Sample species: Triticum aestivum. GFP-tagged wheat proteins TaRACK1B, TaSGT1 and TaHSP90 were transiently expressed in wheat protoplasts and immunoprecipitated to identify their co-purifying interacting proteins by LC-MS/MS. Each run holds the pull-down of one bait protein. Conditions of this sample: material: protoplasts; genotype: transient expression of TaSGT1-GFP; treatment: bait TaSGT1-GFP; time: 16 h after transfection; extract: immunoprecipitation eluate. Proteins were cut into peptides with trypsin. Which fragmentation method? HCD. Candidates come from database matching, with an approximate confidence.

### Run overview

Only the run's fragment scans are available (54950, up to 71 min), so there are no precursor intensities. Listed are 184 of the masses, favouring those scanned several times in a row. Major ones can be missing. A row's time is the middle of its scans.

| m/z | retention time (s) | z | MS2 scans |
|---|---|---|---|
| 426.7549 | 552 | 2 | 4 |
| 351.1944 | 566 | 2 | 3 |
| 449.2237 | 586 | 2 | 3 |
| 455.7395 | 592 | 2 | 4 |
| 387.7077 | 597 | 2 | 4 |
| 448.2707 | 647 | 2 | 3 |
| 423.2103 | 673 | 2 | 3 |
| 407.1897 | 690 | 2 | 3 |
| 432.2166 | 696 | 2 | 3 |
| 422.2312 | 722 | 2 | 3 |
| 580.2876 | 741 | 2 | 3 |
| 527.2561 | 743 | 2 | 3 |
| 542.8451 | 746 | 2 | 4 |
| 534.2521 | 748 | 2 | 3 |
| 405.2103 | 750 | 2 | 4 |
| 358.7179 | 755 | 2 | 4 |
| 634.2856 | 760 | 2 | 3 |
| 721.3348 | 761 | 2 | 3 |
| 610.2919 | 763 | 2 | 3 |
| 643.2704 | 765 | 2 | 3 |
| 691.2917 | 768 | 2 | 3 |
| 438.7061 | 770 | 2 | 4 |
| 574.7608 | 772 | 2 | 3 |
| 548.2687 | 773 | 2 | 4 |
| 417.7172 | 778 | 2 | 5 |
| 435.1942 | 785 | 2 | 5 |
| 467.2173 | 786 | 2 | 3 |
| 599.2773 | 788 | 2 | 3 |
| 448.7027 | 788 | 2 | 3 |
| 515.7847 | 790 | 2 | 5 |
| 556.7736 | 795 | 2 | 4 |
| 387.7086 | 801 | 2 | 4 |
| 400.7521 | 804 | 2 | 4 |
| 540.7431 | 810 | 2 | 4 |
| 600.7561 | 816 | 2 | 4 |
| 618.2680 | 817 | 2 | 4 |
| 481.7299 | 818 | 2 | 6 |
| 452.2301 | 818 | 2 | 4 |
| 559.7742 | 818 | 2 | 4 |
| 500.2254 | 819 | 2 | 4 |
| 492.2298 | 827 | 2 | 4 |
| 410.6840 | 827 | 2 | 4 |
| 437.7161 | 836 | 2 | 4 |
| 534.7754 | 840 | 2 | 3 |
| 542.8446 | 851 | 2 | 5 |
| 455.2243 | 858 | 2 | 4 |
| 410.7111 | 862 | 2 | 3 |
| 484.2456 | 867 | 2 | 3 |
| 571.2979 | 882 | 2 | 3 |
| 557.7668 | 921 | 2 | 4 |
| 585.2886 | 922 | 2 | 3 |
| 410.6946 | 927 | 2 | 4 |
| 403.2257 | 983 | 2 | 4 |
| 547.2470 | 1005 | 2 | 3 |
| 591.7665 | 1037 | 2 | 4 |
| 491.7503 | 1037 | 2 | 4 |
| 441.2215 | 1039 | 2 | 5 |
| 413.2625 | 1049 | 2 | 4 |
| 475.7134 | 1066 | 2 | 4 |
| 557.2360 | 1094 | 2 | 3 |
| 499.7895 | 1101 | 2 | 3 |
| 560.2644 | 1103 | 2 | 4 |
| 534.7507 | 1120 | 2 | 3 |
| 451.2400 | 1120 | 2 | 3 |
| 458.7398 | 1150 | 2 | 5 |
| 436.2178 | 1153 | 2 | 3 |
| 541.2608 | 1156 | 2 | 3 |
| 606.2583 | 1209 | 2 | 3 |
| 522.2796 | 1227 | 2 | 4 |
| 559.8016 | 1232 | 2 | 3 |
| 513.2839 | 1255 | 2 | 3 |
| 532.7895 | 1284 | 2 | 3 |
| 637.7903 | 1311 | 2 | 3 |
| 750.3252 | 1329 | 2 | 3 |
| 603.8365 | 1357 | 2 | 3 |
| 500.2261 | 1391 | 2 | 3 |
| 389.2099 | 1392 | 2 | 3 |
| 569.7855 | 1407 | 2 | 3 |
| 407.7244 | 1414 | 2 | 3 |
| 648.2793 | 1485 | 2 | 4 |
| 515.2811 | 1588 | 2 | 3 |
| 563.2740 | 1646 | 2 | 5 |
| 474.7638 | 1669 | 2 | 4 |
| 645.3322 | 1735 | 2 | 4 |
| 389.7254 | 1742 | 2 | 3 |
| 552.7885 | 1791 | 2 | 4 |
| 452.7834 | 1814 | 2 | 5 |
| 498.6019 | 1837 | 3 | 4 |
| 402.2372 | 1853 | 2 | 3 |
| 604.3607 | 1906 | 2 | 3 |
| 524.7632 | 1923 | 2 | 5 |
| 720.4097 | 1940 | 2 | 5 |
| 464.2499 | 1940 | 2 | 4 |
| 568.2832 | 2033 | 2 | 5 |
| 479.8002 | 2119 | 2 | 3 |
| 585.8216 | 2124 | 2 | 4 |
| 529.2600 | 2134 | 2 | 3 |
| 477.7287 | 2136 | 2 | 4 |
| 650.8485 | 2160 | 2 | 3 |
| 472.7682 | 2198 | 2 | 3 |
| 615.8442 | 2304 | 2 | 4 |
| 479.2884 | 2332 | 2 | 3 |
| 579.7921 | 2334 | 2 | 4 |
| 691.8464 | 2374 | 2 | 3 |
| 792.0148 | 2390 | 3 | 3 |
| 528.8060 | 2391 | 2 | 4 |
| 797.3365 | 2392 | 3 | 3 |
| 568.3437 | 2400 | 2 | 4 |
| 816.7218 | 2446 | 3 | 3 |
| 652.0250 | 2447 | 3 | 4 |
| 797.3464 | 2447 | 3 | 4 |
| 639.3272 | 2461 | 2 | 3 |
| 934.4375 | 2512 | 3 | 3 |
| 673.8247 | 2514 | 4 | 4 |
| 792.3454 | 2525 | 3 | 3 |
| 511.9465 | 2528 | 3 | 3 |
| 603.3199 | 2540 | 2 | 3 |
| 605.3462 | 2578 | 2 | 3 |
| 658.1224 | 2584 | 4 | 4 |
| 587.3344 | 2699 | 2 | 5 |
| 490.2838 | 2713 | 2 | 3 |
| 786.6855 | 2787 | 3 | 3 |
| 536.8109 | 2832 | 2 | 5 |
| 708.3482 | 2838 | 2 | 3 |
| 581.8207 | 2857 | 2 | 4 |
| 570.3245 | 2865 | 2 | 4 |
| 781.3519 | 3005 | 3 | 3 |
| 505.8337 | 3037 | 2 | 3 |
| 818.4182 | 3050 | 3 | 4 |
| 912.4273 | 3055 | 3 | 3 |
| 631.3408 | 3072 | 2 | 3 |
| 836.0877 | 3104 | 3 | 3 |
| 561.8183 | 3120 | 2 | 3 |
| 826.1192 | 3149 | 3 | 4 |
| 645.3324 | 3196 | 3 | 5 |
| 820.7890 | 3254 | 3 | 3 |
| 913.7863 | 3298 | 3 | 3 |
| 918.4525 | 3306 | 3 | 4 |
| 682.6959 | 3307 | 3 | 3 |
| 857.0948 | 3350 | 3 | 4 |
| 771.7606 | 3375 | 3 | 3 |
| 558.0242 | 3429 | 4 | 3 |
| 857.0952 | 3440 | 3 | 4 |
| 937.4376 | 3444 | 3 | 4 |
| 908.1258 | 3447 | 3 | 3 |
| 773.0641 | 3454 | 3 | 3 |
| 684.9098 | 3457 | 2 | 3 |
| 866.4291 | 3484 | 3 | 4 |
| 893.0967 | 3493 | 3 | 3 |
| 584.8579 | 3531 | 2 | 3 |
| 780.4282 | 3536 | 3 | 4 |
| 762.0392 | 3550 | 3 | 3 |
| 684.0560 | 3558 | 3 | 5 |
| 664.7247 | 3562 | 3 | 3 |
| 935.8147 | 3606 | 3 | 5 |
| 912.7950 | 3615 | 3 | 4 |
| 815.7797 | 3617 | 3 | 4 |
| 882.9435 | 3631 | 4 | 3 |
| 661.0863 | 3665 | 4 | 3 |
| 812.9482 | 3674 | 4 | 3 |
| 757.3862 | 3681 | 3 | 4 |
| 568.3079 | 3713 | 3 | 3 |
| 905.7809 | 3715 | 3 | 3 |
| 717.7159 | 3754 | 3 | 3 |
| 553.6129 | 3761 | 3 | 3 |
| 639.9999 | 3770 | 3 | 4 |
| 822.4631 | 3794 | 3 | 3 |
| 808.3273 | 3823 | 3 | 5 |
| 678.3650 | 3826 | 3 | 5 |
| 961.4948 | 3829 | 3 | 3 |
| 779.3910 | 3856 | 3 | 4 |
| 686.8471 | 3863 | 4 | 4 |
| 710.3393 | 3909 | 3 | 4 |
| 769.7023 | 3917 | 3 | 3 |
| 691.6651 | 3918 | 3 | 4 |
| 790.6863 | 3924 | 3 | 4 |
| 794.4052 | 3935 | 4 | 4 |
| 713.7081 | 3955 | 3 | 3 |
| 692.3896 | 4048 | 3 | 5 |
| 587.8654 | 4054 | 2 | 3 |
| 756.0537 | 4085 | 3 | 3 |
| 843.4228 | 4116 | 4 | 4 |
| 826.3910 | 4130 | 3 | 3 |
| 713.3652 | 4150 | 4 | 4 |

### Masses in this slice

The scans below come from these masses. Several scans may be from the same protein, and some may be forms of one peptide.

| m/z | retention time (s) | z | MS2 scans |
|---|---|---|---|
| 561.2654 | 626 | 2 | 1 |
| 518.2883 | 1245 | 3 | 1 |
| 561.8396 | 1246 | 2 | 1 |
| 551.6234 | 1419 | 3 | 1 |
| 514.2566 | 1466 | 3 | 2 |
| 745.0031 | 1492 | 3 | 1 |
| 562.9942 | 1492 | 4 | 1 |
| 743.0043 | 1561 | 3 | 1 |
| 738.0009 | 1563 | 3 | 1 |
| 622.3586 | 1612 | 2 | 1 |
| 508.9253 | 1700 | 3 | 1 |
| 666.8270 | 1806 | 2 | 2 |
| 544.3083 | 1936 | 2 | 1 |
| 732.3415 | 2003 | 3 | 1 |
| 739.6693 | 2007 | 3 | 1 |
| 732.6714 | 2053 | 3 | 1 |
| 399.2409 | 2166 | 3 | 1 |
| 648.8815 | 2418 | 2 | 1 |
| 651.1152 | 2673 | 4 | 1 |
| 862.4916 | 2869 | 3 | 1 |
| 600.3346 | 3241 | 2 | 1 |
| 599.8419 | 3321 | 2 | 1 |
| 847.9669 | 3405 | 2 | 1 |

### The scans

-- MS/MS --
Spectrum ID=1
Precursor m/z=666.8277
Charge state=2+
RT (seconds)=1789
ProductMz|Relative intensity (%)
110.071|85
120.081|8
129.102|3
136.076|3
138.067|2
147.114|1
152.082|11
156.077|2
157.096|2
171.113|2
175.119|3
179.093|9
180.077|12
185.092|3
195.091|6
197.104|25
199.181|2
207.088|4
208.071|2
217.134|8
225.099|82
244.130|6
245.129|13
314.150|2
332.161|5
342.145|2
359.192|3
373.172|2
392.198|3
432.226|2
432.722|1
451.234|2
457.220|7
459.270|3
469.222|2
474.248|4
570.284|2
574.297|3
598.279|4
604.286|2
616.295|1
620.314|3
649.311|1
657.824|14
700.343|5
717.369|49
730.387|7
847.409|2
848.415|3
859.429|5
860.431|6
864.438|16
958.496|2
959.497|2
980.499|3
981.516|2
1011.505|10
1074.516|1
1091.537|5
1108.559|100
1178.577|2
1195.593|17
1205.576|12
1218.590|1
Assignments: y2 +PQ at 244.130, y5 +GYR at 620.314, y6 +P at 717.369, y6²⁺ at 359.192, y7 +F at 864.438, y7²⁺ at 432.722, y8 +F at 1011.505, y9 +P at 1108.559, y10 +S at 1195.593, b2 +HS at 225.099, b4 +PF at 469.222, b5 +F at 616.295, y6-NH3 at 700.343, y7-NH3 at 847.409, y9-NH3 at 1091.537, b2-H2O at 207.088, b5-H2O at 598.279, a2 at 197.104, precursor-H2O²⁺ at 657.824, internal SP-CO at 157.096, internal SP at 185.092, internal PF-CO at 217.134, internal PF at 245.129, internal SPF-H2O at 314.150, internal SPF at 332.161, internal PFF at 392.198, internal PGYR at 474.248, H immonium at 110.071, F immonium at 120.081, Y immonium at 136.076
Proposed peptides:
#1 HSPFFPGYRPQ | very strong, 99%
Protein: Elongation factor Tu (CFC21_092695, A0A9R1LJ63)

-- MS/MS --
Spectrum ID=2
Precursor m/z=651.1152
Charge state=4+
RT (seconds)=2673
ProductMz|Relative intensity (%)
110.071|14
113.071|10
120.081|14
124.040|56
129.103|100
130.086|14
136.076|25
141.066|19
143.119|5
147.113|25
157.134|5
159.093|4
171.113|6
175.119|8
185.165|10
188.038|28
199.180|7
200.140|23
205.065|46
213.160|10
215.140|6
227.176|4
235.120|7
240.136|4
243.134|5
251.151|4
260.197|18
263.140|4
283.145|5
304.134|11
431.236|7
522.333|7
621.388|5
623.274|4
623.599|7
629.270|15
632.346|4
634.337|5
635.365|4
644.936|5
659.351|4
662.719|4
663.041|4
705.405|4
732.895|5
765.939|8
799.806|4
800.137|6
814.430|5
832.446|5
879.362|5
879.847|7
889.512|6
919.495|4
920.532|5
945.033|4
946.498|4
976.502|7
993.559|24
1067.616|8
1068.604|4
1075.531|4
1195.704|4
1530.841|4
Assignments: y1 +K at 147.113, y2 +L at 260.197, y4 +YV at 522.333, y9 at 1067.616, y10 +K at 1195.704, y13²⁺ +PHT at 765.939, y17²⁺ at 945.033, y18²⁺ +P at 993.559, y19³⁺ +K at 705.405, y22³⁺ +VLA at 799.806, b2 +GM[Oxidation] at 205.065, b3 +V at 304.134, y1-H2O at 129.103, y1-NH3 at 130.086, b2-CH4SO at 141.066, b3-CH4SO at 240.136, b16-H2O²⁺ at 832.446, internal M[Oxidation]VLA at 431.236, H immonium at 110.071, F immonium at 120.081, Y immonium at 136.076, y22³⁺+i at 800.137
Proposed peptides:
#1 GM[Oxidation]VLAKPGSITPHTKFEAVVYVLK | very strong, 99%
Protein: Elongation factor Tu (CFC21_092695, A0A9R1LJ63)

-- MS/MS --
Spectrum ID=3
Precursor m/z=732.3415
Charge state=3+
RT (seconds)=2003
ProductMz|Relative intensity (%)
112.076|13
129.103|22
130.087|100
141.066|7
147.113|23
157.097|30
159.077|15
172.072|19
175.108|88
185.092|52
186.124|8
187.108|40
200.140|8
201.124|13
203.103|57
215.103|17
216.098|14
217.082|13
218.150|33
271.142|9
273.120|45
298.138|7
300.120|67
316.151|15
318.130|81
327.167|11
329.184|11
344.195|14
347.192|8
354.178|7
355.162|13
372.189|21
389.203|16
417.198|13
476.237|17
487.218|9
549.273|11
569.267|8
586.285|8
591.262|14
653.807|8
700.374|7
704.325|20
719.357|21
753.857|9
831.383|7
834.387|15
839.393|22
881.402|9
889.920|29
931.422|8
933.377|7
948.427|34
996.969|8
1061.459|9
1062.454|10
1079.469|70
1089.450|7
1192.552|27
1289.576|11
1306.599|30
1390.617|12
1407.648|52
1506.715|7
Assignments: y1 +K at 147.113, y2 +A at 218.150, y3 +E at 347.192, y4 +E at 476.237, y5 +D at 591.262, y6 +K at 719.357, y7 +D at 834.387, y8 +N at 948.427, y9 +M at 1079.469, y10 +I at 1192.552, y11 +N at 1306.599, y11²⁺ at 653.807, y12 +T at 1407.648, y12²⁺ at 704.325, y13 +V at 1506.715, y13²⁺ at 753.857, y15²⁺ +GN at 839.393, y16²⁺ +T at 889.920, y18²⁺ +DV at 996.969, b2 +TT at 203.103, b3 +D at 318.130, b4 +V at 417.198, y1-H2O at 129.103, y1-NH3 at 130.087, y2-H2O at 200.140, y2-NH3 at 201.124, y3-H2O at 329.184, y9-H2O at 1061.459, y9-NH3 at 1062.454, y11-NH3 at 1289.576, y12-NH3 at 1390.617, y16-NH3²⁺ at 881.402, b2-H2O at 185.092, b3-H2O at 300.120, a2 at 175.108, a4 at 389.203, internal TG-H2O at 141.066, internal TG at 159.077, internal GN at 172.072, internal DV-CO at 187.108, internal DV at 215.103, internal TN at 216.098, internal TD at 217.082, internal GNV at 271.142, internal TGN at 273.120, internal TDV-H2O at 298.138, internal TDV at 316.151, internal VTGN at 372.189
Proposed peptides:
#1 TTDVTGNVTNIMNDKDEEAK | very strong, 99%
Protein: Elongation factor Tu (CFC21_092695, A0A9R1LJ63)

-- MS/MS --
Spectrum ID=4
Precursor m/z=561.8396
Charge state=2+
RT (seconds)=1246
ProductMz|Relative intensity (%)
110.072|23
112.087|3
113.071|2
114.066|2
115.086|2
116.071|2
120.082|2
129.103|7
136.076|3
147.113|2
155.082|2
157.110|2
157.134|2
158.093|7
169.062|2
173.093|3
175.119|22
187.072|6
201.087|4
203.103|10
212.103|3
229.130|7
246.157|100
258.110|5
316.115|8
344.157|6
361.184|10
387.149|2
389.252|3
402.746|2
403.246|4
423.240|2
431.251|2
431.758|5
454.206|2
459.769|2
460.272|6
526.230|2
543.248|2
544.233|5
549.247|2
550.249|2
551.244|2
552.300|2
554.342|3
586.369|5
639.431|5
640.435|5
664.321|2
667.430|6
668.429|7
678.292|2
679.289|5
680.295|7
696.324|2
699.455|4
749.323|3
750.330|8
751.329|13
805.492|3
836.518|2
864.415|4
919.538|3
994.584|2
Assignments: y1 +R at 175.119, y2 +A at 246.157, y5 +INL at 586.369, y6 +I at 699.455, y7 +H at 836.518, y9 +GT at 994.584, y1-H2O at 157.110, y1-NH3 at 158.093, y2-NH3 at 229.130, H immonium at 110.072, R-NH3 immonium at 112.087
Proposed peptides:
#1 KGTHIINLAR | very strong, 99%
Protein: Small ribosomal subunit protein uS2c (rps2, P17933)

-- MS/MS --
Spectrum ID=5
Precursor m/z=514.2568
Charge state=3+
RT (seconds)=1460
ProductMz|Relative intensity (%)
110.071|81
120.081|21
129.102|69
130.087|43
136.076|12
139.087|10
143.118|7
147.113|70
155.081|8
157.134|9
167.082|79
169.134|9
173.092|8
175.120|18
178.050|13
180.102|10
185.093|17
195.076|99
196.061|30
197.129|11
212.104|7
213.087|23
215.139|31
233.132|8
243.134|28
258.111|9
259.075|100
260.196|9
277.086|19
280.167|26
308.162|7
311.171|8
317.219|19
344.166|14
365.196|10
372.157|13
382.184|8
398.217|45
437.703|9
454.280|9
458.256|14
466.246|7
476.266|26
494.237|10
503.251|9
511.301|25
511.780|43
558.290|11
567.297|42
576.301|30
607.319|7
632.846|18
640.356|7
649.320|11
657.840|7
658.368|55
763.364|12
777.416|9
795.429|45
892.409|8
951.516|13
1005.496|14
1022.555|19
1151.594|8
Assignments: y1 +K at 147.113, y2 +I at 260.196, y3 +G at 317.219, y4 +H at 454.280, y5 +G at 511.301, y6 +F at 658.368, y7 +H at 795.429, y7²⁺ at 398.217, y9 +GV at 951.516, y9²⁺ at 476.266, y10 +A at 1022.555, y10²⁺ at 511.780, y11 +E at 1151.594, y11²⁺ at 576.301, y12²⁺ +I at 632.846, b2 +EM[Oxidation] at 277.086, y1-H2O at 129.102, y1-NH3 at 130.087, y11-H2O²⁺ at 567.297, b2-CH4SO at 213.087, b2-H2O at 259.075, b3-H2O at 372.157, internal IE-CO at 215.139, internal IE at 243.134, internal EAG at 258.111, internal AGVH at 365.196, H immonium at 110.071, F immonium at 120.081
Proposed peptides:
#1 EM[Oxidation]IEAGVHFGHGIK | weak, 50%
#2 EM[Oxidation]LEAGVHFGHGIK | weak, 50%
Protein: Small ribosomal subunit protein uS2c (rps2, P17933)

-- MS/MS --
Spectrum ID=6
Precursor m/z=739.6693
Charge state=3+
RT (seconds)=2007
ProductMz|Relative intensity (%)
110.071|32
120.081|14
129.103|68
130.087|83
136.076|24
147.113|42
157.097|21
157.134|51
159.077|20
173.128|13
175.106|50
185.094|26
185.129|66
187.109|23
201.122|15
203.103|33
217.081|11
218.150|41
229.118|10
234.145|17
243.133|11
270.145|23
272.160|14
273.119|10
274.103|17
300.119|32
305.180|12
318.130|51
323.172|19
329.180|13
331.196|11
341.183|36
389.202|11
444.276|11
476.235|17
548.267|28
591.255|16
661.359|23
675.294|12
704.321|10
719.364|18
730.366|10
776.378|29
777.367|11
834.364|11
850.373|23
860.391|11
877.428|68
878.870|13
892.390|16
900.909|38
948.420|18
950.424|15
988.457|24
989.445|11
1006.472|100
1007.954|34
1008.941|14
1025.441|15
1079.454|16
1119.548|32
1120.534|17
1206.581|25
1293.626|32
Assignments: -
Proposed peptides: unassigned

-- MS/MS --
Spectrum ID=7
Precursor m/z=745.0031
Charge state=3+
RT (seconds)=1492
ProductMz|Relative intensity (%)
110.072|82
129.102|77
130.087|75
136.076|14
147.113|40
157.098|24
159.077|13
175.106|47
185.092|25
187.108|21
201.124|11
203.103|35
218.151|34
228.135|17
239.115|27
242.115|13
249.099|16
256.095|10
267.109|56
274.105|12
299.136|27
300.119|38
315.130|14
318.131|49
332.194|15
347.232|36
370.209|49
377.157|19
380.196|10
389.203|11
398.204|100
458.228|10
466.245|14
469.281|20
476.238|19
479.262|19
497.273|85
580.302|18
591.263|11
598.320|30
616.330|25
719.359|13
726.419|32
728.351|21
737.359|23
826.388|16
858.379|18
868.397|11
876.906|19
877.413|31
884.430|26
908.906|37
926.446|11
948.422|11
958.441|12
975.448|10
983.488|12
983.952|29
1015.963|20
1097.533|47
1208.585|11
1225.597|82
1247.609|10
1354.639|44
Assignments: y1 +K at 147.113, y2 +A at 218.151, y4 +EE at 476.238, y5 +D at 591.263, y6 +K at 719.359, y15²⁺ at 858.379, y16²⁺ +T at 908.906, y17²⁺ +V at 958.441, y18²⁺ +D at 1015.963, b2 +TT at 203.103, b3 +D at 318.131, y1-H2O at 129.102, y1-NH3 at 130.087, y2-NH3 at 201.124, y4-H2O at 458.228, y15-CH4SO²⁺ at 826.388, y16-CH4SO²⁺ at 876.906, y17-CH4SO²⁺ at 926.446, y18-CH4SO²⁺ at 983.952, b2-H2O at 185.092, b3-H2O at 300.119, a2 at 175.106, y16-CH4SO²⁺+i at 877.413
Proposed peptides:
#1 TTDVTGNVTNIM[Oxidation]NDKDEEAK plus a sodium ion in place of a proton (+21.982 Da), site not determined | weak, 40%
#2 other | weak, 60%
Protein: Elongation factor Tu (CFC21_092695, A0A9R1LJ63), if the peptide is right

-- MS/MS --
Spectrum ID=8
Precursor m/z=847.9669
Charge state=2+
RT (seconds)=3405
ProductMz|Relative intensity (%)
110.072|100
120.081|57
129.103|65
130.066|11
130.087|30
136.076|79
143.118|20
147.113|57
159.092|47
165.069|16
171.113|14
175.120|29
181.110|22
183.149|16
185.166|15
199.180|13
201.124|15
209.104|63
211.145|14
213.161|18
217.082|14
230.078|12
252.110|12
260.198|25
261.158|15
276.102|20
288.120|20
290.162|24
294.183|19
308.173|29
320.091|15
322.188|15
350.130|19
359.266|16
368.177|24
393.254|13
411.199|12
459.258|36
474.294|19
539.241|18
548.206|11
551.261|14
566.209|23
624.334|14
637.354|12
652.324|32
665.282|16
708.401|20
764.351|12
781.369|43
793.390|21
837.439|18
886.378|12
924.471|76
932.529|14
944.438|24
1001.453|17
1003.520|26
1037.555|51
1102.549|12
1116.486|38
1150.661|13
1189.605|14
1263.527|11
Assignments: y1 +K at 147.113, y2 +F at 294.183, y3 +V at 393.254, b2 +HA at 209.104, b3 +V at 308.173, b7 at 793.390, b9 +PL at 1003.520, b10 +W at 1189.605, y1-H2O at 129.103, y1-NH3 at 130.087, b3-H2O at 290.162, a2 at 181.110, H immonium at 110.072, F immonium at 120.081, W immonium at 159.092
Proposed peptides:
#1 HAVIQDEPLWIVFK | very strong, 99%
Protein: Pectate lyase (LOC123043123, A0A3B6BX63)

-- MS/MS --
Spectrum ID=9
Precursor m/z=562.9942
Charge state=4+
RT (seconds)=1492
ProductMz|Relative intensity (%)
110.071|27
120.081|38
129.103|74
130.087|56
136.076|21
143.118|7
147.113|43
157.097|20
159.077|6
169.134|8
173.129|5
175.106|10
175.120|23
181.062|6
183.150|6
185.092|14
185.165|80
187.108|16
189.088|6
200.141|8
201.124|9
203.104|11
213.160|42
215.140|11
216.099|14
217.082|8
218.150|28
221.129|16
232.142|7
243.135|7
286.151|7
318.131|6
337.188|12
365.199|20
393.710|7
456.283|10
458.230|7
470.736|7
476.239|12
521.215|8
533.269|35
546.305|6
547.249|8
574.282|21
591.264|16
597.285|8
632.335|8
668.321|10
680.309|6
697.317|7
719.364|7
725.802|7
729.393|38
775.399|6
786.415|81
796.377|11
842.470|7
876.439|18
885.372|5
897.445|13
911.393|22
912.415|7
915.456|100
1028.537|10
Assignments: y1 +K at 147.113, y2 +A at 218.150, y4 +EE at 476.239, y5 +D at 591.264, y6 +K at 719.364, b2 +TT at 203.104, b3 +D at 318.131, y1-H2O at 129.103, y1-NH3 at 130.087, y2-H2O at 200.141, y2-NH3 at 201.124, y4-H2O at 458.230, b2-H2O at 185.092, a2 at 175.106
Proposed peptides:
#1 TTDVTGNVTNIM[Oxidation]NDKDEEAK plus a calcium ion in place of two protons (+37.947 Da), site not determined | weak, 40%
#2 other | weak, 60%
Protein: Elongation factor Tu (CFC21_092695, A0A9R1LJ63), if the peptide is right

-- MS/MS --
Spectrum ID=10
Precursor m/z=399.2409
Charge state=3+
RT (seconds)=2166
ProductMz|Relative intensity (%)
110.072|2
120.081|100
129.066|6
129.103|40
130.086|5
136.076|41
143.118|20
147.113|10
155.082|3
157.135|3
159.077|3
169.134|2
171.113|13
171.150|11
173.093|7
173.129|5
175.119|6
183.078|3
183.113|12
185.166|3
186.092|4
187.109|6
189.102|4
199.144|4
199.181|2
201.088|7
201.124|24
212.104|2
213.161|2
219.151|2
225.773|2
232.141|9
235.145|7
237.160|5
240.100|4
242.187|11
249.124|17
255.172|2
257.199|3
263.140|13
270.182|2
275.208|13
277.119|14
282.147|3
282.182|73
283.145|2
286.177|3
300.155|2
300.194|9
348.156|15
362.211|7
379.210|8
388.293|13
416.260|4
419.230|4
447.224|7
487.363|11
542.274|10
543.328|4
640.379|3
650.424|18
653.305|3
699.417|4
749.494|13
Assignments: y1 +K at 147.113, y2 +K at 275.208, y3 +L at 388.293, y4 +V at 487.363, y5 +Y at 650.424, y6 +V at 749.494, b2 +FE at 277.119, b3 +A at 348.156, b4 +V at 447.224, y1-H2O at 129.103, y1-NH3 at 130.086, y2-H2O at 257.199, a2 at 249.124, a4 at 419.230, internal AV-CO at 143.118, internal AV at 171.113, internal VV-CO at 171.150, internal EA-CO at 173.093, internal EA-H2O at 183.078, internal VL-CO at 185.166, internal VV at 199.144, internal EA at 201.088, internal VL at 213.161, internal VY-CO at 235.145, internal LK at 242.187, internal VY at 263.140, internal AVV at 270.182, internal EAV-H2O at 282.147, internal EAV at 300.155, internal VVY at 362.211, F immonium at 120.081, Y immonium at 136.076
Proposed peptides:
#1 FEAVVYVLKK | very strong, 99%
Protein: Elongation factor Tu (CFC21_092695, A0A9R1LJ63)

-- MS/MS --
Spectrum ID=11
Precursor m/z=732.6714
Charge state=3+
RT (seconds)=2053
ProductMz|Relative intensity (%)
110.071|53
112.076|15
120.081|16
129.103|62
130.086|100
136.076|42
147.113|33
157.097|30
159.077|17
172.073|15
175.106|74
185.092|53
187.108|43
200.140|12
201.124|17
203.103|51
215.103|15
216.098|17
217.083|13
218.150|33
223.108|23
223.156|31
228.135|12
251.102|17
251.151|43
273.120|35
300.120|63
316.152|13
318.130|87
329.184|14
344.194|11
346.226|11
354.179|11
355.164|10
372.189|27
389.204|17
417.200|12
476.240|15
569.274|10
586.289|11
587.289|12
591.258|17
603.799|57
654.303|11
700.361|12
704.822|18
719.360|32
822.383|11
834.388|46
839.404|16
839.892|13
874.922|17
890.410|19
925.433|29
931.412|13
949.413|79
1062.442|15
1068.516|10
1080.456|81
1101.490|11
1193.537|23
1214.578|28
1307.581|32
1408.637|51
Relative to scan 3, this peptide measures about 0.99 Da heavier. Recurring here: that scan's b3, b4, y1, y2, y4, y5, y6 and y7. Moved by the same mass, divided by the ion's charge: scan 3's y8 to 949.413, y9 to 1080.456, y10 to 1193.537, y11 to 1307.581, y11²⁺ to 654.303.
Assignments: y1 +K at 147.113, y2 +A at 218.150, y4 +EE at 476.240, y5 +D at 591.258, y6 +K at 719.360, y7 +D at 834.388, y8 +N[Deamidated] at 949.413, y9 +M at 1080.456, y10 +I at 1193.537, y11 +N at 1307.581, y11²⁺ at 654.303, y12 +T at 1408.637, y12²⁺ at 704.822, y15²⁺ +GNV at 839.892, y16²⁺ +T at 890.410, b2 +TT at 203.103, b3 +D at 318.130, b4 +V at 417.200, y1-H2O at 129.103, y1-NH3 at 130.086, y2-H2O at 200.140, y2-NH3 at 201.124, y3-H2O at 329.184, y8-H2O at 931.412, y9-H2O at 1062.442, b2-H2O at 185.092, b3-H2O at 300.120, a2 at 175.106, a4 at 389.204, internal TG at 159.077, internal GN at 172.073, internal DV-CO at 187.108, internal DV at 215.103, internal TN at 216.098, internal TD at 217.083, internal NI at 228.135, internal TGN at 273.120, internal TDV at 316.152, internal VTGN at 372.189
Proposed peptides:
#1 TTDVTGNVTNIMN[Deamidated]DKDEEAK | very strong, 99%
Protein: Elongation factor Tu (CFC21_092695, A0A9R1LJ63)

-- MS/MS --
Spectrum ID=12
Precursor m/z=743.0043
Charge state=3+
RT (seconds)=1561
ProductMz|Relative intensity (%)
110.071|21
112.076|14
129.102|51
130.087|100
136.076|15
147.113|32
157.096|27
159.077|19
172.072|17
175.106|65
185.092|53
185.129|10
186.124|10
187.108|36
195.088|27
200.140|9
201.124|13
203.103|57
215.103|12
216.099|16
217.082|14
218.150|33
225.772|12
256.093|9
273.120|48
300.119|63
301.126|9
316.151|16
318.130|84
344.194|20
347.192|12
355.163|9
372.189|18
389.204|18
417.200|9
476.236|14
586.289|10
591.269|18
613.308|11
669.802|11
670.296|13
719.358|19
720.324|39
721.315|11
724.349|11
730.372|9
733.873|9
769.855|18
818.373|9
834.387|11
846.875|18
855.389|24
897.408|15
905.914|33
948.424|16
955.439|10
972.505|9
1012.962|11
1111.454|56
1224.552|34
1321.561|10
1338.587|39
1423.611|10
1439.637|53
Relative to scan 3, this peptide measures about 31.99 Da heavier. Recurring here: scan 3's y1, y2, y3, y4, y5, y6, y7 and y8. Moved by the same mass, divided by the ion's charge: scan 3's y9 to 1111.454, y10 to 1224.552, y11 to 1338.587, y11²⁺ to 669.802, y12 to 1439.637.
Assignments: y1 +K at 147.113, y2 +A at 218.150, y3 +E at 347.192, y4 +E at 476.236, y5 +D at 591.269, y6 +K at 719.358, y7 +D at 834.387, y8 +N at 948.424, y9 +M[Dioxidation] at 1111.454, y10 +I at 1224.552, y11 +N at 1338.587, y11²⁺ at 669.802, y12 +T at 1439.637, y12²⁺ at 720.324, y13²⁺ +V at 769.855, y15²⁺ +GN at 855.389, y16²⁺ +T at 905.914, y17²⁺ +V at 955.439, y18²⁺ +D at 1012.962, b2 +TT at 203.103, b3 +D at 318.130, b4 +V at 417.200, y1-H2O at 129.102, y1-NH3 at 130.087, y2-H2O at 200.140, y2-NH3 at 201.124, y11-NH3 at 1321.561, y14-NH3²⁺ at 818.373, y15-NH3²⁺ at 846.875, y16-NH3²⁺ at 897.408, b2-H2O at 185.092, b3-H2O at 300.119, a2 at 175.106, a4 at 389.204, internal TG at 159.077, internal GN at 172.072, internal DV-CO at 187.108, internal DV at 215.103, internal TN at 216.099, internal TD at 217.082, internal TGN at 273.120, internal TDV at 316.151, internal VTGN at 372.189
Proposed peptides:
#1 TTDVTGNVTNIM[Dioxidation]NDKDEEAK | strong, 90%
Protein: Elongation factor Tu (CFC21_092695, A0A9R1LJ63)

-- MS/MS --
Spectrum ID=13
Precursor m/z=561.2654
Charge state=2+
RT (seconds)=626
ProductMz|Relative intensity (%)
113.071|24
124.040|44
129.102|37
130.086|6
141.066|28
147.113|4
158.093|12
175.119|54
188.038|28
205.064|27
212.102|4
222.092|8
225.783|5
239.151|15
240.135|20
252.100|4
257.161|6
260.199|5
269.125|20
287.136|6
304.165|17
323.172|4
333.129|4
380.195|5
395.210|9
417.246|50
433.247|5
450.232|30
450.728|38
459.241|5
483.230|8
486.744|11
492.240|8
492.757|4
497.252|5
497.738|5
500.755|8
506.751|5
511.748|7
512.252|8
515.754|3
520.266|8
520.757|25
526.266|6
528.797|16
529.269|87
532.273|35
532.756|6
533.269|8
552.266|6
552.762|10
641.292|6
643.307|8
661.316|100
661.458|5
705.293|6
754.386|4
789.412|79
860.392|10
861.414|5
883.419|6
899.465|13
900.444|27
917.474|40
Assignments: y1 +R at 175.119, y2 +E at 304.165, y3 +I at 417.246, y4 +D at 532.273, y5 +E at 661.316, y6 +K at 789.412, y6²⁺ at 395.210, y7 +Q at 917.474, y7²⁺ at 459.241, y8²⁺ +M[Oxidation] at 532.756, b2 +GM[Oxidation] at 205.064, b6 at 705.293, y1-NH3 at 158.093, y2-NH3 at 287.136, y5-H2O at 643.307, y7-H2O at 899.465, y7-NH3 at 900.444, y7-H2O²⁺ at 450.232, y7-NH3²⁺ at 450.728, y8-CH4SO²⁺ at 500.755, b2-CH4SO at 141.066, b3-CH4SO at 269.125, b5-CH4SO at 526.266, b6-CH4SO at 641.292, b8-CH4SO at 883.419, precursor-CH4SO²⁺ at 529.269, precursor-H2O²⁺ at 552.266, internal QK at 257.161
Proposed peptides:
#1 GM[Oxidation]QKEDIER | very strong, 99%
Protein: Elongation factor Tu (CFC21_092695, A0A9R1LJ63)

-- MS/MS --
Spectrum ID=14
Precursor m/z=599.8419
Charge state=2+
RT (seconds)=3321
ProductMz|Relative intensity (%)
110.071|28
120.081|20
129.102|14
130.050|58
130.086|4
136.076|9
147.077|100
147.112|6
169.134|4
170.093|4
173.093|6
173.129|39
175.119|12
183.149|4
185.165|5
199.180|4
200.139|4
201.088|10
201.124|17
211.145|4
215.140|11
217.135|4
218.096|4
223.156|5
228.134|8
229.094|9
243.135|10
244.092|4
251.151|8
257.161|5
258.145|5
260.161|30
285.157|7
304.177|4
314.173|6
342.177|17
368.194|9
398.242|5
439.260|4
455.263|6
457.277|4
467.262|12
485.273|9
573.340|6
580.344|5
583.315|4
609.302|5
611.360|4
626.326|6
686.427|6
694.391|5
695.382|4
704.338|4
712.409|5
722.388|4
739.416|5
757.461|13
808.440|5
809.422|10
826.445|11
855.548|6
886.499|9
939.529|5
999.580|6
Assignments: y1 +Q at 147.077, y2 +I at 260.161, b2 +TV at 201.124, b3 +G at 258.145, b6 +AGV at 485.273, b9 +INN at 826.445, b10 +I at 939.529, y1-NH3 at 130.050, y2-NH3 at 243.135, b5-H2O at 368.194, b6-H2O at 467.262, b7-H2O at 580.344, b8-H2O at 694.391, b9-H2O at 808.440, b9-NH3 at 809.422, a2 at 173.129, a6 at 457.277, internal IN-CO at 200.139, internal IN at 228.134, internal NN at 229.094, internal VGAG at 285.157, internal INN at 342.177, internal INNI at 455.263
Proposed peptides:
#1 TVGAGVINNIIQ | very strong, 99%
Protein: Elongation factor Tu (CFC21_092695, A0A9R1LJ63)

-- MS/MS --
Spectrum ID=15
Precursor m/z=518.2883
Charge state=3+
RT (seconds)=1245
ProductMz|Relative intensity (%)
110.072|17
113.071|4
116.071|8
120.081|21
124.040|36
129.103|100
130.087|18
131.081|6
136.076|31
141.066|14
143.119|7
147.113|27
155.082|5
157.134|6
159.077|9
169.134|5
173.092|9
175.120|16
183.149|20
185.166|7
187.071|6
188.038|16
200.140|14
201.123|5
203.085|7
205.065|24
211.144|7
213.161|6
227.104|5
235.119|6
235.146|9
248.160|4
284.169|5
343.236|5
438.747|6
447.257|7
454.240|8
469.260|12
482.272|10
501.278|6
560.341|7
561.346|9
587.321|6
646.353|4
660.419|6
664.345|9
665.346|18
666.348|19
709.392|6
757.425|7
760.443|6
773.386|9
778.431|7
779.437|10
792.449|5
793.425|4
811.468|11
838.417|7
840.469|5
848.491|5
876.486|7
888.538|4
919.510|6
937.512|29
Compared with scan 2, this peptide measures about 1048.59 Da lighter. Shared peaks include scan 2's b2 and y1. Shifted by that mass, divided by the ion's charge: that scan's y18²⁺ to 469.260 (y9²⁺ here).
Assignments: y1 +K at 147.113, y2 +T at 248.160, y4 +PH at 482.272, y9 at 937.512, y9²⁺ at 469.260, b2 +GM[Oxidation] at 205.065, y1-H2O at 129.103, y1-NH3 at 130.087, y2-NH3²⁺ at 116.071, y9-H2O at 919.510, b2-CH4SO at 141.066, H immonium at 110.072
Proposed peptides:
#1 GM[Oxidation]VLAKPGSITPHTK | strong, 90%
Protein: Elongation factor Tu (CFC21_092695, A0A9R1LJ63)

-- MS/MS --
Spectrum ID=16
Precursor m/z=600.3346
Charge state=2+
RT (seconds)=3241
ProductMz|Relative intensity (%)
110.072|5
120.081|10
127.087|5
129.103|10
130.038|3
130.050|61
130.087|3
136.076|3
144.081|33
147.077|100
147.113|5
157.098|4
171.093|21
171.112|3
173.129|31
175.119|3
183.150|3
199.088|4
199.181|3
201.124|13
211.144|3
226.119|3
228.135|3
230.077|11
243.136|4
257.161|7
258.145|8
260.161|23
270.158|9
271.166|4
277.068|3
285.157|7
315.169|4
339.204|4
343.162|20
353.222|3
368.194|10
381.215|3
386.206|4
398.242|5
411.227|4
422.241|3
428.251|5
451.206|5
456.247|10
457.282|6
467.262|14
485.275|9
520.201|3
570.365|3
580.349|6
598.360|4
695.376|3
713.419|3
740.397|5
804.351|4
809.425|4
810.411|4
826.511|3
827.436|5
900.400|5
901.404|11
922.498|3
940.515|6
Against scan 14, this peptide measures about 0.99 Da heavier. Recurring here: scan 14's b2, b3, b6, y1 and y2. Moved by the same mass: scan 14's b9 to 827.436, b10 to 940.515.
Assignments: y1 +Q at 147.077, y2 +I at 260.161, b2 +TV at 201.124, b3 +G at 258.145, b5 +AG at 386.206, b6 +V at 485.275, b7 +I at 598.360, b9 +NN[Deamidated] at 827.436, b10 +I at 940.515, y1-NH3 at 130.050, y2-NH3 at 243.136, b5-H2O at 368.194, b6-H2O at 467.262, b7-H2O at 580.349, b8-NH3 at 695.376, b9-H2O at 809.425, b9-NH3 at 810.411, b10-H2O at 922.498, a2 at 173.129, a6 at 457.282, a7 at 570.365, internal VG-CO at 129.103, internal VG at 157.098, internal IN at 228.135, internal NN[Deamidated] at 230.077, internal VGAG at 285.157, internal INN[Deamidated] at 343.162, internal INN[Deamidated]I at 456.247
Proposed peptides:
#1 TVGAGVINN[Deamidated]IIQ | weak, 55%
#2 TVGAGVIN[Deamidated]NIIQ | weak, 45%
Protein: Elongation factor Tu (CFC21_092695, A0A9R1LJ63)

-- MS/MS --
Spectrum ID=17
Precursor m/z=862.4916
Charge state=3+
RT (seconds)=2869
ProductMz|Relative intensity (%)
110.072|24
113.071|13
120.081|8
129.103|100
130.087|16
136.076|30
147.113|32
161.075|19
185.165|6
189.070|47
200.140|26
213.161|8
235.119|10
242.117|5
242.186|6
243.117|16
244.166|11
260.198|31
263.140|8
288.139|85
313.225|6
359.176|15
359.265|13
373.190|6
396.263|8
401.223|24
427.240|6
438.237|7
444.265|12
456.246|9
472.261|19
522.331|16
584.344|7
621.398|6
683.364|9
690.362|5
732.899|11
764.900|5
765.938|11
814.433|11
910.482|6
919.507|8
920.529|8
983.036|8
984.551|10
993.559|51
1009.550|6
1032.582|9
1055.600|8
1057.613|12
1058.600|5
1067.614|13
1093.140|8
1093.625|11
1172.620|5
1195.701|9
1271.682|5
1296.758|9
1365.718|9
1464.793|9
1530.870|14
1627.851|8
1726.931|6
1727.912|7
Relative to scan 2, this peptide measures about 15.98 Da lighter. The peaks in common include that scan's y1, y2, y4, y9, y10, y13²⁺ and y18²⁺.
Assignments: y1 +K at 147.113, y2 +L at 260.198, y3 +V at 359.265, y4 +Y at 522.331, y5 +V at 621.398, y9 at 1067.614, y10 +K at 1195.701, y11 +T at 1296.758, y13 +PH at 1530.870, y13²⁺ at 765.938, y18²⁺ at 993.559, y19²⁺ +K at 1057.613, b2 +GM at 189.070, b3 +V at 288.139, b4 +L at 401.223, b5 +A at 472.261, b11 at 1055.600, b19²⁺ at 983.036, b20²⁺ +V at 1032.582, y1-H2O at 129.103, y1-NH3 at 130.087, y2-H2O at 242.186, y18-H2O²⁺ at 984.551, a2 at 161.075, a5 at 444.265, internal VL-CO at 185.165, internal AK at 200.140, internal VL at 213.161, internal PH at 235.119, internal PGS at 242.117, internal VY at 263.140, internal LAK at 313.225, internal PGSIT at 456.246, H immonium at 110.072, F immonium at 120.081, Y immonium at 136.076
Proposed peptides:
#1 GMVLAKPGSITPHTKFEAVVYVLK | very strong, 99%
Protein: Elongation factor Tu (CFC21_092695, A0A9R1LJ63)

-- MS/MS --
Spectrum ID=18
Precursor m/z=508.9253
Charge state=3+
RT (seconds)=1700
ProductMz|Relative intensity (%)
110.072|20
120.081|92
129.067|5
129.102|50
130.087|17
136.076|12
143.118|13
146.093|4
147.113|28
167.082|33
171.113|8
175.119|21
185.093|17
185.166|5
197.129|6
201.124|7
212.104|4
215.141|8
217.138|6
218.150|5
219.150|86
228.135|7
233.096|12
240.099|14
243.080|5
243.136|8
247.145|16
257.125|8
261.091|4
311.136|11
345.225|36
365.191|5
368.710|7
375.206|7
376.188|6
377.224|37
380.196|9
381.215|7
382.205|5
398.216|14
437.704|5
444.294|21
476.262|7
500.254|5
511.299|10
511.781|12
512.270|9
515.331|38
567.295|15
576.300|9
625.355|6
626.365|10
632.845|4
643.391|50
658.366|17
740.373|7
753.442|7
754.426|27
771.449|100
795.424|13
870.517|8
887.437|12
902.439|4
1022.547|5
Assignments: y1 +K at 147.113, y5 at 511.299, y6 +F at 658.366, y7 +H at 795.424, y7²⁺ at 398.216, y9²⁺ +GV at 476.262, y10 +A at 1022.547, y10²⁺ at 511.781, y11²⁺ +E at 576.300, y12²⁺ +I at 632.845, b2 +EM at 261.091, y1-H2O at 129.102, y1-NH3 at 130.087, y11-H2O²⁺ at 567.295, b2-H2O at 243.080, a2 at 233.096, internal AGV at 228.135, internal AGVH at 365.191, H immonium at 110.072, F immonium at 120.081
Proposed peptides:
#1 EMIEAGVHFGHGIK | weak, 50%
#2 EMLEAGVHFGHGIK | weak, 50%
Protein: Small ribosomal subunit protein uS2c (rps2, P17933)

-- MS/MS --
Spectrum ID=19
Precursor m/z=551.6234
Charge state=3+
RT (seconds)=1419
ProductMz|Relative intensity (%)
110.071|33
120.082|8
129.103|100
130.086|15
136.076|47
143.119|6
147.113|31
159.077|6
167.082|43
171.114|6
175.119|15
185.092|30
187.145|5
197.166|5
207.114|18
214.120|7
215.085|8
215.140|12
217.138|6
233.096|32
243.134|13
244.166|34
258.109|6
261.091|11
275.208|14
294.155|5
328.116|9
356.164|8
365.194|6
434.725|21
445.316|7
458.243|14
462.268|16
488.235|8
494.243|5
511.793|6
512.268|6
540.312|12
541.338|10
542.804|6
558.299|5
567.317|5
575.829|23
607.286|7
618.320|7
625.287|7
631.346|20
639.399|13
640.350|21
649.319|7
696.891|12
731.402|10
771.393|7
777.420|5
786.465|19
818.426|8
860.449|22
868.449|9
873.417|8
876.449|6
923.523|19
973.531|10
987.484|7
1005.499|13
Assignments: y1 +K at 147.113, y2 +K at 275.208, y4 +GI at 445.316, y6 +GH at 639.399, y7 +F at 786.465, y8 +H at 923.523, y8²⁺ at 462.268, y9²⁺ +V at 511.793, y10²⁺ +G at 540.312, y11²⁺ +A at 575.829, y12²⁺ +E at 640.350, y13²⁺ +I at 696.891, b2 +EM at 261.091, y1-H2O at 129.103, y1-NH3 at 130.086, y11-NH3²⁺ at 567.317, y12-H2O²⁺ at 631.346, b3-H2O at 356.164, a2 at 233.096, internal EAG at 258.109, internal GVH at 294.155, internal AGVH at 365.194, H immonium at 110.071, F immonium at 120.082
Proposed peptides:
#1 EMIEAGVHFGHGIKK | weak, 50%
#2 EMLEAGVHFGHGIKK | weak, 50%
Protein: Small ribosomal subunit protein uS2c (rps2, P17933)

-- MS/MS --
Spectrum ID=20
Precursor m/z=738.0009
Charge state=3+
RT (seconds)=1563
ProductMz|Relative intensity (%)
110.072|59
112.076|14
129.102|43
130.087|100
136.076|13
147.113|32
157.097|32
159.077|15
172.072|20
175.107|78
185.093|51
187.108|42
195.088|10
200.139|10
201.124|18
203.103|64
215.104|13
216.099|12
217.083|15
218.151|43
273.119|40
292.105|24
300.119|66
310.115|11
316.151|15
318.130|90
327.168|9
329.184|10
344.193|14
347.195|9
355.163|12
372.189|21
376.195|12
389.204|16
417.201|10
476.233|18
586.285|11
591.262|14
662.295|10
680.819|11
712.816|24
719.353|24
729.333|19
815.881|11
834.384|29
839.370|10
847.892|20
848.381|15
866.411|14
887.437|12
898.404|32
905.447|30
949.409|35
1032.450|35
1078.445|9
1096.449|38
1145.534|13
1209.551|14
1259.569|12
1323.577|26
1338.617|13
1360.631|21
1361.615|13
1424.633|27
Compared with scan 11, this peptide measures about 15.99 Da heavier. Recurring here: that scan's b4, y1, y2, y4, y5, y6, y7 and y8. Shifted by that mass, divided by the ion's charge: scan 11's y9 to 1096.449, y10 to 1209.551, y11 to 1323.577, y11²⁺ to 662.295, y12 to 1424.633.
Assignments: y1 +K at 147.113, y2 +A at 218.151, y3 +E at 347.195, y4 +E at 476.233, y5 +D at 591.262, y6 +K at 719.353, y7 +D at 834.384, y8 +N[Deamidated] at 949.409, y9 +M[Oxidation] at 1096.449, y10 +I at 1209.551, y11 +N at 1323.577, y11²⁺ at 662.295, y12 +T at 1424.633, y12²⁺ at 712.816, y15²⁺ +GNV at 847.892, y16²⁺ +T at 898.404, b2 +TT at 203.103, b3 +D at 318.130, b4 +V at 417.201, y1-H2O at 129.102, y1-NH3 at 130.087, y2-H2O at 200.139, y2-NH3 at 201.124, y3-H2O at 329.184, y9-CH4SO at 1032.450, y9-H2O at 1078.445, y10-CH4SO at 1145.534, y12-CH4SO²⁺ at 680.819, y15-CH4SO²⁺ at 815.881, y15-NH3²⁺ at 839.370, y16-CH4SO²⁺ at 866.411, b2-H2O at 185.093, b3-H2O at 300.119, b13-H2O at 1360.631, b13-NH3 at 1361.615, a2 at 175.107, a4 at 389.204, internal TG at 159.077, internal GN at 172.072, internal DV-CO at 187.108, internal DV at 215.104, internal TN at 216.099, internal TD at 217.083, internal TGN at 273.119, internal TDV at 316.151, internal VTGN at 372.189
Proposed peptides:
#1 TTDVTGNVTNIM[Oxidation]N[Deamidated]DKDEEAK | very strong, 99%
Protein: Elongation factor Tu (CFC21_092695, A0A9R1LJ63)

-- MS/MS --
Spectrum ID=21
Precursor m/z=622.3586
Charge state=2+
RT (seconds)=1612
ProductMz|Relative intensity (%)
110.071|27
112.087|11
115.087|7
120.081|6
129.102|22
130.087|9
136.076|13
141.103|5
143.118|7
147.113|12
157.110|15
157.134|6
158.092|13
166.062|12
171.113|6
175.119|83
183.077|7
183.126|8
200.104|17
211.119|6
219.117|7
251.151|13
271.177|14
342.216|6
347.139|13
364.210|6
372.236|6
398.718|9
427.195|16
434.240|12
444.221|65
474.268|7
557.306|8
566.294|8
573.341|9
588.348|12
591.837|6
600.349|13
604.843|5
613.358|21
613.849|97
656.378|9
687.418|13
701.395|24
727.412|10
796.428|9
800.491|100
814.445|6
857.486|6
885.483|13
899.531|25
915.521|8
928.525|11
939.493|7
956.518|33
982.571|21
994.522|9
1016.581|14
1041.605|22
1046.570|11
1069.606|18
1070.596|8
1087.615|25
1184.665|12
Assignments: y1 +R at 175.119, y6 at 588.348, y7 +V at 687.418, y9 +DL at 915.521, y10 +T at 1016.581, y11 +A at 1087.615, b4 at 444.221, b5 +L at 557.306, b6 +V at 656.378, b7 +A at 727.412, b7²⁺ at 364.210, b8 +S at 814.445, b9 +A at 885.483, b10 +A at 956.518, b11 +I at 1069.606, y1-H2O at 157.110, y1-NH3 at 158.092, y2-NH3 at 271.177, y3-NH3 at 342.216, y11-NH3 at 1070.596, b2-NH3 at 211.119, b4-NH3 at 427.195, b8-H2O at 796.428, b8-H2O²⁺ at 398.718, b9-H2O²⁺ at 434.240, b10-NH3 at 939.493, a9 at 857.486, a10 at 928.525, a11 at 1041.605, precursor-H2O²⁺ at 613.358, precursor-NH3²⁺ at 613.849, internal VA-CO at 143.118, internal VA at 171.113, R-NH3 immonium at 112.087
Proposed peptides:
#1 RATDLVASAAIR | very strong, 99%
Protein: Small ribosomal subunit protein uS2c (rps2, P17933)
Probably co-isolated: AQM[Oxidation]VVQVEAVR/2 at m/z 623.33, with b2 at 200.104, b3 at 347.139, y4 at 474.268, y5 at 573.341, y6 at 701.395, y8 at 899.531, y9 at 1046.570

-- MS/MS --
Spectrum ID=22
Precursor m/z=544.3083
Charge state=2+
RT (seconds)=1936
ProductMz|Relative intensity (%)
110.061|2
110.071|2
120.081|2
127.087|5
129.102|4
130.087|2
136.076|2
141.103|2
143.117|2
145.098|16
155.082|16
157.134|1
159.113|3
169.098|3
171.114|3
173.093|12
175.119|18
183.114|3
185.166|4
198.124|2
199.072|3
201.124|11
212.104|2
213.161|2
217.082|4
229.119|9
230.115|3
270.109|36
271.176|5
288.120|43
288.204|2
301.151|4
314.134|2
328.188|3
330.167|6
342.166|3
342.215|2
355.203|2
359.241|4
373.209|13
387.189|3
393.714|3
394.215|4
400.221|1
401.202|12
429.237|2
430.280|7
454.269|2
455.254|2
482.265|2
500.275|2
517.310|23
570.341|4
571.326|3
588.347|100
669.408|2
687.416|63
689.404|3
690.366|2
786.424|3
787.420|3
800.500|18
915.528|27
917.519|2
Relative to scan 21, this peptide measures about 156.10 Da lighter. The peaks in common include that scan's y1, y6, y7 and y9. Moved by the same mass: that scan's b4 to 288.120 (b3 here), b5 to 401.202 (b4 here), b6 to 500.275 (b5 here).
Assignments: y1 +R at 175.119, y2 +I at 288.204, y3 +A at 359.241, y4 +A at 430.280, y5 +S at 517.310, y6 +A at 588.347, y7 +V at 687.416, y8 +L at 800.500, y9 +D at 915.528, b2 +AT at 173.093, b3 +D at 288.120, b4 +L at 401.202, b5 +V at 500.275, y2-NH3 at 271.176, y3-NH3 at 342.215, y6-H2O at 570.341, y6-NH3 at 571.326, y7-H2O at 669.408, b2-H2O at 155.082, b3-H2O at 270.109, b5-H2O at 482.265, a2 at 145.098, a4 at 373.209, internal VA-CO at 143.117, internal VA at 171.114, internal LV-CO at 185.166, internal TD-H2O at 199.072, internal DL-CO at 201.124, internal ASA-H2O at 212.104, internal LV at 213.161, internal TD at 217.082, internal DL at 229.119, internal ASA at 230.115, internal ASAA at 301.151, internal DLV at 328.188, internal TDL at 330.167, internal TDLV at 429.237
Proposed peptides:
#1 ATDLVASAAIR | very strong, 99%
Protein: Small ribosomal subunit protein uS2c (rps2, P17933)

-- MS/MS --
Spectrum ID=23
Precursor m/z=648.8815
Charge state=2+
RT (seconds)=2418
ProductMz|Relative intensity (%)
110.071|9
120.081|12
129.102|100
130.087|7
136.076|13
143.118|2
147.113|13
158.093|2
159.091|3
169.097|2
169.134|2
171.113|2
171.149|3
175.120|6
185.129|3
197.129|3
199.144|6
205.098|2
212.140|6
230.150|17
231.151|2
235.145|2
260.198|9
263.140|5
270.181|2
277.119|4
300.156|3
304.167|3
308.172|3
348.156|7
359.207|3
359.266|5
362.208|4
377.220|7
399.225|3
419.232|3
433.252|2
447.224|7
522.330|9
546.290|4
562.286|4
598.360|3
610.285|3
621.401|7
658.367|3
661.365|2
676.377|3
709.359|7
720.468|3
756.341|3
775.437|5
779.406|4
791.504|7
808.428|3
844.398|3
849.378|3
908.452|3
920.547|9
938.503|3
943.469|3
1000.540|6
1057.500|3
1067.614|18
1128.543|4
Relative to scan 17, the neutral mass is about 1288.70 Da lighter. The peaks in common include that scan's y1, y2, y3, y4, y5 and y9.
Assignments: y1 +K at 147.113, y2 +L at 260.198, y3 +V at 359.266, y4 +Y at 522.330, y5 +V at 621.401, y6 +V at 720.468, y7 +A at 791.504, y8 +E at 920.547, y9 +F at 1067.614, y10²⁺ +K at 598.360, b2 +TK at 230.150, b3 +F at 377.220, b7 at 775.437, b8 +Y at 938.503, y1-H2O at 129.102, y1-NH3 at 130.087, b2-H2O at 212.140, b3-H2O at 359.207, internal AVV at 270.181, internal EAV at 300.156, internal FEA at 348.156, internal VVY at 362.208, internal EAVV at 399.225, internal FEAV at 447.224, F immonium at 120.081, Y immonium at 136.076
Proposed peptides:
#1 TKFEAVVYVLK | very strong, 99%
Protein: Elongation factor Tu (CFC21_092695, A0A9R1LJ63)

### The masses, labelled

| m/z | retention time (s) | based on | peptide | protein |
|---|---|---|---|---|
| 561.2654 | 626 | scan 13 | GM[Oxidation]QKEDIER | Elongation factor Tu (A0A9R1LJ63) |
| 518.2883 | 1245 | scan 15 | GM[Oxidation]VLAKPGSITPHTK | Elongation factor Tu (A0A9R1LJ63) |
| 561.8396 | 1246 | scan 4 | KGTHIINLAR | rps2 |
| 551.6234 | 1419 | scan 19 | EMIEAGVHFGHGIKK (I or L uncertain) | rps2 |
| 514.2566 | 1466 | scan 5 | EM[Oxidation]IEAGVHFGHGIK (I or L uncertain) | rps2 |
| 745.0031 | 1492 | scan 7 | TTDVTGNVTNIM[Oxidation]NDKDEEAK with a sodium ion in place of a proton (+21.982 Da) (unlocalised) (only a guess) | Elongation factor Tu (A0A9R1LJ63), if the peptide is right |
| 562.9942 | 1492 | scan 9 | TTDVTGNVTNIM[Oxidation]NDKDEEAK, carrying a calcium ion in place of two protons (+37.947 Da) at an undetermined site (only a guess) | Elongation factor Tu (A0A9R1LJ63), if the peptide is right |
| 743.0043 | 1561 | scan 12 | TTDVTGNVTNIM[Dioxidation]NDKDEEAK | Elongation factor Tu (A0A9R1LJ63) |
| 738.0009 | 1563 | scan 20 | TTDVTGNVTNIM[Oxidation]N[Deamidated]DKDEEAK | Elongation factor Tu (A0A9R1LJ63) |
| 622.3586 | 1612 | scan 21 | RATDLVASAAIR | rps2 |
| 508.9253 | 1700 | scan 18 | EMIEAGVHFGHGIK (I or L uncertain) | rps2 |
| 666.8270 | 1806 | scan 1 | HSPFFPGYRPQ | Elongation factor Tu (A0A9R1LJ63) |
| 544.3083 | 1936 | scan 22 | ATDLVASAAIR | rps2 |
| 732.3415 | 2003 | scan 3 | TTDVTGNVTNIMNDKDEEAK | Elongation factor Tu (A0A9R1LJ63) |
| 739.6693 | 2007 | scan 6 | no label | - |
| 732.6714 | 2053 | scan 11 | TTDVTGNVTNIMN[Deamidated]DKDEEAK | Elongation factor Tu (A0A9R1LJ63) |
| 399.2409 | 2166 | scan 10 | FEAVVYVLKK | Elongation factor Tu (A0A9R1LJ63) |
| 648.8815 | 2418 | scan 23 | TKFEAVVYVLK | Elongation factor Tu (A0A9R1LJ63) |
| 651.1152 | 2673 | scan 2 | GM[Oxidation]VLAKPGSITPHTKFEAVVYVLK | Elongation factor Tu (A0A9R1LJ63) |
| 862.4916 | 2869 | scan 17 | GMVLAKPGSITPHTKFEAVVYVLK | Elongation factor Tu (A0A9R1LJ63) |
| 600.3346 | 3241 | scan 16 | TVGAGVINN[Deamidated]IIQ (site uncertain) | Elongation factor Tu (A0A9R1LJ63) |
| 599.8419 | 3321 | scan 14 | TVGAGVINNIIQ | Elongation factor Tu (A0A9R1LJ63) |
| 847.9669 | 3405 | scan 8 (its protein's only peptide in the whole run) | HAVIQDEPLWIVFK | Pectate lyase (A0A3B6BX63) (rests on one peptide) |

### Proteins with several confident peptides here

- Scans 1, 2, 3, 10, 11, 12, 13, 14, 15, 16, 17, 20 and 23: 8 peptides of Elongation factor Tu (CFC21_092695, A0A9R1LJ63). These scans cover residues 352-385, 391-401, 406-425 and 459-470 of its 470 residues. Scans 7 and 9 may belong here too.
- Scans 4, 5, 18, 19, 21 and 22: 5 peptides of Small ribosomal subunit protein uS2c (rps2, P17933). These scans cover residues 12-26, 40-49 and 79-90 of its 236 residues.